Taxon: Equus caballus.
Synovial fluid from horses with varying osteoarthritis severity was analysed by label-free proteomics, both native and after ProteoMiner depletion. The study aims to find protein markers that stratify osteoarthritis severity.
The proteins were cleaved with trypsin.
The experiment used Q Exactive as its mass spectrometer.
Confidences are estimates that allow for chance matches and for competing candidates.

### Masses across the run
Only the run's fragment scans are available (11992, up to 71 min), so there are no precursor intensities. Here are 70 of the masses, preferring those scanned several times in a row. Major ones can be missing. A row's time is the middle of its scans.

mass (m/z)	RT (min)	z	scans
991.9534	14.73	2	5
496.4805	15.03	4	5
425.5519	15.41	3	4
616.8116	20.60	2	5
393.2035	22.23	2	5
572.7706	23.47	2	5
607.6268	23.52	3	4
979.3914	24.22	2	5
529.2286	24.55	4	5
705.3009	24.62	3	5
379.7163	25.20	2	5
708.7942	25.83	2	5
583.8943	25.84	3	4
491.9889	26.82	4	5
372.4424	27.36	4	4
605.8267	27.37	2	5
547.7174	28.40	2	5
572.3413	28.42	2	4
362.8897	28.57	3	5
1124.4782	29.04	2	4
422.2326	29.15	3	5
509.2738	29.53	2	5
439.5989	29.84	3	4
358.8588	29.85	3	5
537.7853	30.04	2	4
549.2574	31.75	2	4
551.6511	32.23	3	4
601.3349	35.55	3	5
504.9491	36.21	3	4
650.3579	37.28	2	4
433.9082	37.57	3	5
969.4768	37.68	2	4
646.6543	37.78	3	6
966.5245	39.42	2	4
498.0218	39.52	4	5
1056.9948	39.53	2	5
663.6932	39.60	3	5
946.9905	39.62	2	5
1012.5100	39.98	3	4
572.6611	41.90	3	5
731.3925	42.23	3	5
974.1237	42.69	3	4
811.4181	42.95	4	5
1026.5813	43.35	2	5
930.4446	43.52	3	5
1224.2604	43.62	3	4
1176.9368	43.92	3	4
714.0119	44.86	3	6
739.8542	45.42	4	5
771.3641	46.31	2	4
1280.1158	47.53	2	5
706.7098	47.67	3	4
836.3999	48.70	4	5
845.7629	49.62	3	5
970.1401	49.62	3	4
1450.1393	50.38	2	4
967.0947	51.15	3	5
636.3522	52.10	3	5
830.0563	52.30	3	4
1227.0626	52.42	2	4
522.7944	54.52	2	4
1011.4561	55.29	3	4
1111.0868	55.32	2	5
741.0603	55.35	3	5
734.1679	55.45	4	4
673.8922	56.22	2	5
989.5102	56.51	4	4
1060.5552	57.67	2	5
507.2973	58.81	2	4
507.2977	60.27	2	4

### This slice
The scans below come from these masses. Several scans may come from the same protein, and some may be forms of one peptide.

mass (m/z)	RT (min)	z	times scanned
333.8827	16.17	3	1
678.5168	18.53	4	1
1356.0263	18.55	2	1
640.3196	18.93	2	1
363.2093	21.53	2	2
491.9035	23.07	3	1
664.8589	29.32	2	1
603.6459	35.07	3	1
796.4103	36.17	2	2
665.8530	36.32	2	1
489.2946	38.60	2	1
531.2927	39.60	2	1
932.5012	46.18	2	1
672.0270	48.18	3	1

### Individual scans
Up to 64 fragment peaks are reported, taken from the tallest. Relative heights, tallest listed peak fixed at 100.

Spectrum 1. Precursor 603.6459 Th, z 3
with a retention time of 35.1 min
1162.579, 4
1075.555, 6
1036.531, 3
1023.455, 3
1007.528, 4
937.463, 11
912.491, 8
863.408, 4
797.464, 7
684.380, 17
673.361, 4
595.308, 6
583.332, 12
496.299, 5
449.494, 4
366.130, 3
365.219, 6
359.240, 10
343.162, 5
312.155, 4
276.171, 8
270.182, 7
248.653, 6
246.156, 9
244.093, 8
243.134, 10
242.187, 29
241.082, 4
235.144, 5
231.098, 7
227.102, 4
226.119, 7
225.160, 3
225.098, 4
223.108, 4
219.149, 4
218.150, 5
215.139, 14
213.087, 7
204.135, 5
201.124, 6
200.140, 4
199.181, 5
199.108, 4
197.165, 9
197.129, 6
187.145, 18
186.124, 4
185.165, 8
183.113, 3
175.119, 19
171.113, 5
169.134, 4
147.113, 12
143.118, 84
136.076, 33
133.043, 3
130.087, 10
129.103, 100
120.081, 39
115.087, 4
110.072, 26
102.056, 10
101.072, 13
Assignments: 102.056 -> E immonium, 110.072 -> H immonium, 120.081 -> F immonium, 136.076 -> Y immonium, 175.119 -> y(1), 186.124 -> b(3)-H2O++, 246.156 -> y(2), 248.653 -> y(4)++, 276.171 -> b(2), 359.240 -> y(3), 366.130 -> internal SYD, 496.299 -> y(4), 583.332 -> y(5), 684.380 -> y(6), 797.464 -> y(7), 912.491 -> y(8), 1075.555 -> y(9), 1162.579 -> y(10)
Match: FKLEESYDLTSHLAR (99%)

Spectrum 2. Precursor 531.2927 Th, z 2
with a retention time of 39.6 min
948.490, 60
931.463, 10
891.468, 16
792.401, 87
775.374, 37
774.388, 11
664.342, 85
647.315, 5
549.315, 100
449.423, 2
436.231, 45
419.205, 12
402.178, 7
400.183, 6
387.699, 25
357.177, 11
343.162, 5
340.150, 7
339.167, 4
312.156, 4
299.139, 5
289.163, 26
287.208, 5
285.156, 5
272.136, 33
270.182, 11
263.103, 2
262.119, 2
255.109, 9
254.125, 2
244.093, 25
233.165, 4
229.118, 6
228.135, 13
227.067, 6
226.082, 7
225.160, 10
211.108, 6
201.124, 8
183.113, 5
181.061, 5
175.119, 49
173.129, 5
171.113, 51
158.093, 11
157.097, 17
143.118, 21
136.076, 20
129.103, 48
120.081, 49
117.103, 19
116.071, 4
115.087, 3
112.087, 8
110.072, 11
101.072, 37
Assignments: 101.072 -> Q immonium, 112.087 -> R-NH3 immonium, 120.081 -> F immonium, 129.103 -> internal GV-CO, 143.118 -> a(2), 157.097 -> internal GV, 158.093 -> y(1)-NH3, 171.113 -> b(2), 175.119 -> y(1), 201.124 -> internal DL-CO, 228.135 -> internal VQ, 229.118 -> internal DL, 244.093 -> internal QD, 262.119 -> internal FN, 270.182 -> b(3), 272.136 -> y(2)-NH3, 285.156 -> internal GVQ, 289.163 -> y(2), 343.162 -> internal VQD, 357.177 -> internal QDL, 387.699 -> y(6)-H2O++, 400.183 -> internal GVQD, 419.205 -> y(3)-NH3, 436.231 -> y(3), 549.315 -> y(4), 647.315 -> y(5)-NH3, 664.342 -> y(5), 774.388 -> y(6)-H2O, 775.374 -> y(6)-NH3, 792.401 -> y(6), 891.468 -> y(7), 931.463 -> y(8)-NH3, 948.490 -> y(8)
Match: LGVQDLFNR (99%)

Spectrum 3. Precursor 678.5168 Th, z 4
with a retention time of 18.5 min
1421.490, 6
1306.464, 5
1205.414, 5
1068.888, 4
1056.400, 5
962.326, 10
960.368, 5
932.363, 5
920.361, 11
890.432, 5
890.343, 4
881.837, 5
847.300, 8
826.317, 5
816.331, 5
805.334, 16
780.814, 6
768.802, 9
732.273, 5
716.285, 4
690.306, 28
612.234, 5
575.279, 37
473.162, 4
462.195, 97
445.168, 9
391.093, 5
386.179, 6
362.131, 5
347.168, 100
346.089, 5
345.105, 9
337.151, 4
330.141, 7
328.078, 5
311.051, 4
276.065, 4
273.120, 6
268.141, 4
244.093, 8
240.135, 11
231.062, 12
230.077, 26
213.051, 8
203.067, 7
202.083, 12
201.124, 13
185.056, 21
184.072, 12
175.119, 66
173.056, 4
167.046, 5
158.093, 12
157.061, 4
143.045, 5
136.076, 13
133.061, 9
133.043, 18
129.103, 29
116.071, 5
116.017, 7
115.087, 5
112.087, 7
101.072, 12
Assignments: 101.072 -> Q immonium, 112.087 -> R-NH3 immonium, 133.043 -> C(cam) immonium, 158.093 -> y(1)-NH3, 173.056 -> internal DG, 175.119 -> y(1), 202.083 -> a(2), 203.067 -> internal DD-CO, 213.051 -> b(2)-NH3, 230.077 -> b(2), 231.062 -> internal DD, 244.093 -> internal DQ, 273.120 -> y(2)-NH3, 276.065 -> internal C[Carbamidomethyl]D, 328.078 -> b(3)-NH3, 330.141 -> y(3)-NH3, 345.105 -> b(3), 346.089 -> internal DDD, 347.168 -> y(3), 386.179 -> internal DGRG, 391.093 -> internal C[Carbamidomethyl]DD, 445.168 -> y(4)-NH3, 462.195 -> y(4), 473.162 -> b(4), 575.279 -> y(5), 690.306 -> y(6), 716.285 -> b(6), 768.802 -> y(14)++, 780.814 -> b(14)++, 805.334 -> y(7), 816.331 -> b(15)++, 826.317 -> y(15)++, 881.837 -> y(16)-NH3++, 890.343 -> y(16)++, 920.361 -> y(8), 932.363 -> b(8), 1068.888 -> b(19)++
Match: NDDQKDTDQDGRGDAC[Carbamidomethyl]DDDIDGDR (99%)

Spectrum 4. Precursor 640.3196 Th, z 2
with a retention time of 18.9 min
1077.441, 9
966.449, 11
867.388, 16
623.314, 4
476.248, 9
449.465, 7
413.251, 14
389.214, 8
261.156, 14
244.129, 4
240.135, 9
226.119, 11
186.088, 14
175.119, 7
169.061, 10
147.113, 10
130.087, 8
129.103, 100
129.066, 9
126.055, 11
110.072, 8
Assignments: 129.066 -> internal GA, 129.103 -> y(1)-H2O, 130.087 -> y(1)-NH3, 147.113 -> y(1), 169.061 -> b(2)-NH3, 186.088 -> b(2), 244.129 -> y(2)-NH3, 261.156 -> y(2), 389.214 -> y(4), 413.251 -> b(4), 476.248 -> y(5), 623.314 -> y(6), 867.388 -> y(8), 966.449 -> y(9)
Match: GQKVDEFSGANK (99%)

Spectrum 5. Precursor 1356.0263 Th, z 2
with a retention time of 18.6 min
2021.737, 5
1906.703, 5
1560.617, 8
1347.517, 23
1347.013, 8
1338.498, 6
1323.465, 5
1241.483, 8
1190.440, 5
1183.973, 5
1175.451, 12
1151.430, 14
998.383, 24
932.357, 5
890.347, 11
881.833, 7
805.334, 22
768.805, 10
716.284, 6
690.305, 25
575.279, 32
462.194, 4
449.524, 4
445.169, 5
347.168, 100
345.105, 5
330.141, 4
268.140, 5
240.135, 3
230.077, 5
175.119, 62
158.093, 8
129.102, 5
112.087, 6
Same neutral mass as scan 3, at another charge and at about the same time. The peaks in common include that scan's y(1), y(3), y(4), y(5), y(6), y(7), y(14)++ and y(16)++.
Assignments: 112.087 -> R-NH3 immonium, 158.093 -> y(1)-NH3, 175.119 -> y(1), 230.077 -> b(2), 330.141 -> y(3)-NH3, 345.105 -> b(3), 347.168 -> y(3), 445.169 -> y(4)-NH3, 462.194 -> y(4), 575.279 -> y(5), 690.305 -> y(6), 716.284 -> b(6), 768.805 -> y(14)++, 805.334 -> y(7), 881.833 -> y(16)-NH3++, 890.347 -> y(16)++, 932.357 -> b(8), 998.383 -> y(18)++, 1151.430 -> y(10), 1175.451 -> b(10), 1183.973 -> y(21)++, 1241.483 -> y(22)++, 1323.465 -> y(12), 1347.013 -> precursor-H2O++, 1347.517 -> precursor-NH3++, 1560.617 -> b(14), 1906.703 -> b(17), 2021.737 -> b(18)
Match: NDDQKDTDQDGRGDAC[Carbamidomethyl]DDDIDGDR (99%)

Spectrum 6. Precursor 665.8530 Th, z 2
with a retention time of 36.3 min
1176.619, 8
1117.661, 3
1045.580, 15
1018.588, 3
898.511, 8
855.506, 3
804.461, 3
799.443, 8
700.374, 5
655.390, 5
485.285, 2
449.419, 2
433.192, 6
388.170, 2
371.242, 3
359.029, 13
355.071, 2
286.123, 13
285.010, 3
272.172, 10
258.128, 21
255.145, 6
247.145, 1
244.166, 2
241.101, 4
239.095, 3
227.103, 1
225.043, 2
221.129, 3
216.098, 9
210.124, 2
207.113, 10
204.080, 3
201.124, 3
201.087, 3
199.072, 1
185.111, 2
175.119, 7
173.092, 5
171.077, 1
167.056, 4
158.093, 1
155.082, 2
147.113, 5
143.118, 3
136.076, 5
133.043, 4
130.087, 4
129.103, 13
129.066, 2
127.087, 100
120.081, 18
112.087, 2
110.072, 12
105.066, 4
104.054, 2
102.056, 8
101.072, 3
Assignments: 104.054 -> M immonium, 112.087 -> R-NH3 immonium, 120.081 -> F immonium, 127.087 -> a(1), 155.082 -> b(1), 158.093 -> y(1)-NH3, 175.119 -> y(1), 216.098 -> internal NT, 247.145 -> internal FV, 255.145 -> y(2)-NH3, 258.128 -> a(2), 272.172 -> y(2), 286.123 -> b(2), 371.242 -> y(3), 433.192 -> b(3), 485.285 -> y(4), 700.374 -> y(6), 799.443 -> y(7), 898.511 -> y(8), 1045.580 -> y(9), 1176.619 -> y(10)
Match: [Carbamidomethyl]-PMFVVNTNVPR (85%); alternatively other (15%)

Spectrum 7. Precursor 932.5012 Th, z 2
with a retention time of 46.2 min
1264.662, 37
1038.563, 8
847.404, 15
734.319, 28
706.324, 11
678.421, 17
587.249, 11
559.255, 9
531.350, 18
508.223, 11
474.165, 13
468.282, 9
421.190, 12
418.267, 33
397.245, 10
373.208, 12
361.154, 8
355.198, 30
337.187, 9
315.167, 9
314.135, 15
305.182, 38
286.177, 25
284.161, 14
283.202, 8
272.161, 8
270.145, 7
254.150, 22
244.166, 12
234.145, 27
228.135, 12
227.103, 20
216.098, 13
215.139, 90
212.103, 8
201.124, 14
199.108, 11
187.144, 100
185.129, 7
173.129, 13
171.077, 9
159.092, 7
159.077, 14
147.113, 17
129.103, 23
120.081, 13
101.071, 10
Assignments: 120.081 -> F immonium, 129.103 -> y(1)-H2O, 147.113 -> y(1), 159.077 -> internal AS, 173.129 -> internal SL-CO, 185.129 -> internal LA, 187.144 -> a(2), 199.108 -> internal PE-CO, 201.124 -> internal SL, 212.103 -> internal NP, 215.139 -> b(2), 227.103 -> internal PE, 228.135 -> internal LN, 234.145 -> y(2), 254.150 -> internal LAS-H2O, 272.161 -> internal LAS, 286.177 -> b(3), 305.182 -> y(3), 314.135 -> internal PES, 315.167 -> internal SLN, 355.198 -> b(4)-H2O, 361.154 -> internal SC[Carbamidomethyl]L, 373.208 -> b(4), 418.267 -> y(4), 421.190 -> internal C[Carbamidomethyl]LF, 468.282 -> b(5)-H2O, 474.165 -> internal PESC[Carbamidomethyl], 508.223 -> internal SC[Carbamidomethyl]LF, 531.350 -> y(5), 587.249 -> internal PESC[Carbamidomethyl]L, 678.421 -> y(6), 734.319 -> internal PESC[Carbamidomethyl]LF, 1038.563 -> y(9), 1264.662 -> y(11)
Match: TLASLNPESC[Carbamidomethyl]LFIIASK (99%)

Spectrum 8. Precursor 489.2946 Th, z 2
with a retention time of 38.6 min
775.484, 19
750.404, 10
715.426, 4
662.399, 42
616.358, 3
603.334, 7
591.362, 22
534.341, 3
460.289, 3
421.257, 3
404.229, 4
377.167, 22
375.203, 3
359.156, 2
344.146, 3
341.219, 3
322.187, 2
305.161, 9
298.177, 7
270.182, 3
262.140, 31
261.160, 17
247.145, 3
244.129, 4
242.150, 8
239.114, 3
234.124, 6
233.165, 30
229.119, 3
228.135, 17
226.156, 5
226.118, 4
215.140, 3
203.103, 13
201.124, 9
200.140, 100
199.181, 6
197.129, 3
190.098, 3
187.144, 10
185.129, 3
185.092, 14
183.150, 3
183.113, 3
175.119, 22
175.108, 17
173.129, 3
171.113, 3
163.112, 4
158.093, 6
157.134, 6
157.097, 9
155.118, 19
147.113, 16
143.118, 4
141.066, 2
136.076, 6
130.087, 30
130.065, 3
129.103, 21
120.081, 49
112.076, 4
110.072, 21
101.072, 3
Assignments: 120.081 -> F immonium, 158.093 -> y(1)-NH3, 175.108 -> a(2), 175.119 -> y(1), 185.092 -> b(2)-H2O, 203.103 -> b(2), 242.150 -> internal IAG, 270.182 -> internal GIV, 298.177 -> b(3)-H2O, 305.161 -> y(2)-NH3, 322.187 -> y(2), 341.219 -> internal AGIV, 404.229 -> y(3)-NH3, 421.257 -> y(3), 534.341 -> y(4), 591.362 -> y(5), 662.399 -> y(6), 775.484 -> y(7)
Match: TTIAGIVFR (99%)

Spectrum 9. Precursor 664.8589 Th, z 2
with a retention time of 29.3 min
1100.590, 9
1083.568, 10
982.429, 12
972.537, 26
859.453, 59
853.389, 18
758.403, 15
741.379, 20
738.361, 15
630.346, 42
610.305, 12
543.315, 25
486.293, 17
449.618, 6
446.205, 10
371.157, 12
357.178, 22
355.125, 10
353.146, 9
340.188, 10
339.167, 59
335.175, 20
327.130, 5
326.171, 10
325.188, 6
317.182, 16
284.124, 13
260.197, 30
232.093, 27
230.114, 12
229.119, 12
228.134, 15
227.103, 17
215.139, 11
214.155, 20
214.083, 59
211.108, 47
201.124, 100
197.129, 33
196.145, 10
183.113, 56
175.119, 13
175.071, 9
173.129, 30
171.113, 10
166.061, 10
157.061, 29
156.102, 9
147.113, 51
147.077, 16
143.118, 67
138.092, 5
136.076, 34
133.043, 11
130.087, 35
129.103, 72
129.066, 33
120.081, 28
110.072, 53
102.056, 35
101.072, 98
Assignments: 101.072 -> Q immonium, 102.056 -> a(1), 129.103 -> y(1)-H2O, 130.087 -> y(1)-NH3, 147.113 -> y(1), 201.124 -> a(2), 211.108 -> b(2)-H2O, 229.119 -> b(2), 260.197 -> y(2), 284.124 -> internal GPE, 339.167 -> b(3)-H2O, 340.188 -> internal PEL, 357.178 -> b(3), 371.157 -> internal SGPE, 486.293 -> y(4), 543.315 -> y(5), 630.346 -> y(6), 741.379 -> y(7)-NH3, 758.403 -> y(7), 859.453 -> y(8), 972.537 -> y(9), 1083.568 -> y(10)-NH3, 1100.590 -> y(10)
Match: EVQLTQSGPELK (75%); alternatively other (25%)

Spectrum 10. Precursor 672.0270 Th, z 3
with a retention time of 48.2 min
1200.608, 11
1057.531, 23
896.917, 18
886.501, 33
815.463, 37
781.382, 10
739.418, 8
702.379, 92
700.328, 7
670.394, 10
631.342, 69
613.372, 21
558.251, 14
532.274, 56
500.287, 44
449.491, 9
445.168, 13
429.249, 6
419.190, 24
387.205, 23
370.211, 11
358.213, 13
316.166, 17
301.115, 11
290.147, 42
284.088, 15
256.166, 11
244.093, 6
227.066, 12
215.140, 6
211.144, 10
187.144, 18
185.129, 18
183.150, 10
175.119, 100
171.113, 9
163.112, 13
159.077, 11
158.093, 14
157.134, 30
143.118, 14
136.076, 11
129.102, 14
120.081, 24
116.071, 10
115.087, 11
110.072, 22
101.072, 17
Assignments: 101.072 -> Q immonium, 120.081 -> F immonium, 143.118 -> internal LG-CO, 157.134 -> internal AL-CO, 158.093 -> y(1)-NH3, 171.113 -> internal LG, 175.119 -> y(1), 183.150 -> a(2), 185.129 -> internal AL, 211.144 -> b(2), 244.093 -> internal QD, 256.166 -> internal AAL, 290.147 -> y(2), 301.115 -> internal GQD, 316.166 -> internal PFA, 358.213 -> b(3), 387.205 -> internal PFAA, 419.190 -> y(3), 429.249 -> b(4), 500.287 -> b(5), 532.274 -> y(4), 613.372 -> b(6), 631.342 -> y(5), 670.394 -> b(7), 702.379 -> y(6), 739.418 -> b(8)-H2O, 815.463 -> y(7), 886.501 -> y(8), 1057.531 -> b(11)
Match: LPFAALGSGQDAALAVLEDR (99%)

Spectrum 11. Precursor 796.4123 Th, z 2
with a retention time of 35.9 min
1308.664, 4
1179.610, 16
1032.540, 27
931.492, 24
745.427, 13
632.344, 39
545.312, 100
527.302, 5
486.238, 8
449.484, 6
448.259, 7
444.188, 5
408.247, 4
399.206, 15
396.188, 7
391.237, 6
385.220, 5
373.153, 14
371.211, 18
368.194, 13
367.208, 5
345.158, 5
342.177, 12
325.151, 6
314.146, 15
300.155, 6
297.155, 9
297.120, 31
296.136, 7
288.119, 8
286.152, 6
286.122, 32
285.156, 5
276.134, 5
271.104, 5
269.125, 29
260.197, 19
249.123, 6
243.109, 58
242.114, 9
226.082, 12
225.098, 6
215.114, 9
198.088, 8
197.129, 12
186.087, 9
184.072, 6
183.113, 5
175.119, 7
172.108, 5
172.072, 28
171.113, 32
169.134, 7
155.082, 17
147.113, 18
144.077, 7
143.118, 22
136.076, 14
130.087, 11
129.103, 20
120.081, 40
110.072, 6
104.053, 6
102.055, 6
Assignments: 102.055 -> E immonium, 104.053 -> M immonium, 120.081 -> F immonium, 129.103 -> y(1)-H2O, 130.087 -> y(1)-NH3, 143.118 -> a(2), 144.077 -> internal NG-CO, 147.113 -> y(1), 155.082 -> internal PG, 171.113 -> b(2), 172.072 -> internal NG, 186.087 -> internal AN, 242.114 -> internal SPG, 243.109 -> internal ANG, 249.123 -> internal FT, 260.197 -> y(2), 276.134 -> internal GAF, 285.156 -> b(3), 286.122 -> internal PGM, 288.119 -> internal TGE, 300.155 -> internal GEI, 314.146 -> internal ANGA, 325.151 -> b(4)-NH3, 342.177 -> b(4), 373.153 -> internal SPGM, 391.237 -> y(3), 396.188 -> b(5)-NH3, 399.206 -> internal PGMI, 448.259 -> y(4), 545.312 -> y(5), 632.344 -> y(6), 745.427 -> y(7), 931.492 -> y(9), 1032.540 -> y(10), 1179.610 -> y(11)
Match: VANGAFTGEISPGMIK (99%)

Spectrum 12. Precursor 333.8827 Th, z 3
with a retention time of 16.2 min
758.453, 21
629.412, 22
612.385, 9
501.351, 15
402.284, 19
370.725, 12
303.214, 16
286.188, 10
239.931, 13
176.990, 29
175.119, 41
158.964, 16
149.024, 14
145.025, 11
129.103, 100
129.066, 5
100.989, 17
Assignments: 175.119 -> y(1), 286.188 -> y(2)-NH3, 303.214 -> y(2), 370.725 -> y(6)-H2O++, 402.284 -> y(3), 501.351 -> y(4), 612.385 -> y(5)-NH3, 629.412 -> y(5), 758.453 -> y(6)
Match: LKEQVVKR (98%)

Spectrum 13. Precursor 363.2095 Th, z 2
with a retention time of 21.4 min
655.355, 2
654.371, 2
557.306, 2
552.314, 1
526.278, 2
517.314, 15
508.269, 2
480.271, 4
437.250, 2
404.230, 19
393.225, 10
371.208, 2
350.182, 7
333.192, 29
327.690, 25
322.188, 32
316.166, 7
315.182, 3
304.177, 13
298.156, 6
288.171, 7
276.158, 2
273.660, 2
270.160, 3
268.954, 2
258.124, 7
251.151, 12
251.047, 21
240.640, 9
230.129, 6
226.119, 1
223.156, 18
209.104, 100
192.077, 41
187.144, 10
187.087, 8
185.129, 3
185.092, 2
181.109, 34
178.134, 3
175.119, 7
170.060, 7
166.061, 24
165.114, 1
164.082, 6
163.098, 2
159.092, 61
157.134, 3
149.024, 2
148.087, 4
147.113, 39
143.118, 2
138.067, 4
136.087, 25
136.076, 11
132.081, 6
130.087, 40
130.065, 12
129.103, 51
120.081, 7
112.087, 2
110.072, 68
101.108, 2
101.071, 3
Assignments: 110.072 -> H immonium, 112.087 -> R-NH3 immonium, 157.134 -> internal LA-CO, 175.119 -> y(1), 181.109 -> a(2), 185.129 -> internal LA, 209.104 -> b(2), 223.156 -> internal HL-CO, 251.151 -> internal HL, 304.177 -> b(3)-H2O, 315.182 -> y(3)-H2O, 316.166 -> y(3)-NH3, 322.188 -> b(3), 327.690 -> y(6)++, 333.192 -> y(3), 393.225 -> b(4), 404.230 -> y(4), 517.314 -> y(5), 654.371 -> y(6)
Match: AHLAGTR (90%)

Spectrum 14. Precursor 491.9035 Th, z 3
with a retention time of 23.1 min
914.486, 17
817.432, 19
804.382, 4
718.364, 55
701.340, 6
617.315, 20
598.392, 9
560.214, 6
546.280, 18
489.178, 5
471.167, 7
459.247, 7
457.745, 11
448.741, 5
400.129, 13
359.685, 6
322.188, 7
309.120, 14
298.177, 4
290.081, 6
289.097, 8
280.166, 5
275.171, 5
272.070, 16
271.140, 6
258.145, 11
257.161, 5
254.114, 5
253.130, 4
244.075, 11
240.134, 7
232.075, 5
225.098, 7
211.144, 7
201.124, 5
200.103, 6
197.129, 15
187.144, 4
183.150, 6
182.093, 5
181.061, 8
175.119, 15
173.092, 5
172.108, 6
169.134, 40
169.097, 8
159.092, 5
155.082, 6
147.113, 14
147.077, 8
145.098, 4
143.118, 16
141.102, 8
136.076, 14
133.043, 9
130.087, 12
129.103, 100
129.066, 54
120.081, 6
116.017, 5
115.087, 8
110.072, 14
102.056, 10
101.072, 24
Assignments: 101.072 -> Q immonium, 102.056 -> a(1), 110.072 -> H immonium, 120.081 -> F immonium, 133.043 -> C(cam) immonium, 175.119 -> y(1), 240.134 -> internal AAP, 271.140 -> internal QAA, 272.070 -> b(2)-H2O, 280.166 -> internal PVT-H2O, 290.081 -> b(2), 298.177 -> internal PVT, 322.188 -> y(2), 359.685 -> y(6)++, 400.129 -> b(3)-H2O, 448.741 -> y(8)-H2O++, 457.745 -> y(8)++, 459.247 -> y(3), 471.167 -> b(4)-H2O, 489.178 -> b(4), 546.280 -> y(4), 560.214 -> b(5), 617.315 -> y(5), 701.340 -> y(6)-NH3, 718.364 -> y(6), 817.432 -> y(7), 914.486 -> y(8)
Match: EC[Carbamidomethyl]QAAPVTASHFR (99%)

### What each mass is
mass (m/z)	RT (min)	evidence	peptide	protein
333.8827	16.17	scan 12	LKEQVVKR	AKR1B1
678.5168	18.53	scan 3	NDDQKDTDQDGRGDAC[Carbamidomethyl]DDDIDGDR	COMP
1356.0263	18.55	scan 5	NDDQKDTDQDGRGDAC[Carbamidomethyl]DDDIDGDR	COMP
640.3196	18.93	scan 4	GQKVDEFSGANK	TXN
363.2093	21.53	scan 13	AHLAGTR	CILP2
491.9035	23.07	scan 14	EC[Carbamidomethyl]QAAPVTASHFR	CILP2
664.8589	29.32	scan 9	EVQLTQSGPELK (uncertain)	-
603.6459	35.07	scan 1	FKLEESYDLTSHLAR	SERPINB1
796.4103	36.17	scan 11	VANGAFTGEISPGMIK	TPI1
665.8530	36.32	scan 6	[Carbamidomethyl]-PMFVVNTNVPR	MIF
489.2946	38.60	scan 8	TTIAGIVFR	PSMB10
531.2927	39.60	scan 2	LGVQDLFNR	SERPINB1
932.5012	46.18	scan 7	TLASLNPESC[Carbamidomethyl]LFIIASK	GPI
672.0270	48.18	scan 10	LPFAALGSGQDAALAVLEDR	PSMB10

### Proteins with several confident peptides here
- Scans 1 and 2: 2 peptides of Leukocyte elastase inhibitor (SERPINB1, P05619). These scans cover residues 276-299 of its 379 residues.
- Scans 8 and 10: 2 peptides of proteasome endopeptidase complex (PSMB10, F6SZ35). These scans cover residues 40-48 and 240-259 of its 352 residues.
- Scans 13 and 14: 2 peptides of Cartilage intermediate layer protein 2 (CILP2, F7CCP9). These scans cover residues 15-21 and 887-899 of its 1157 residues.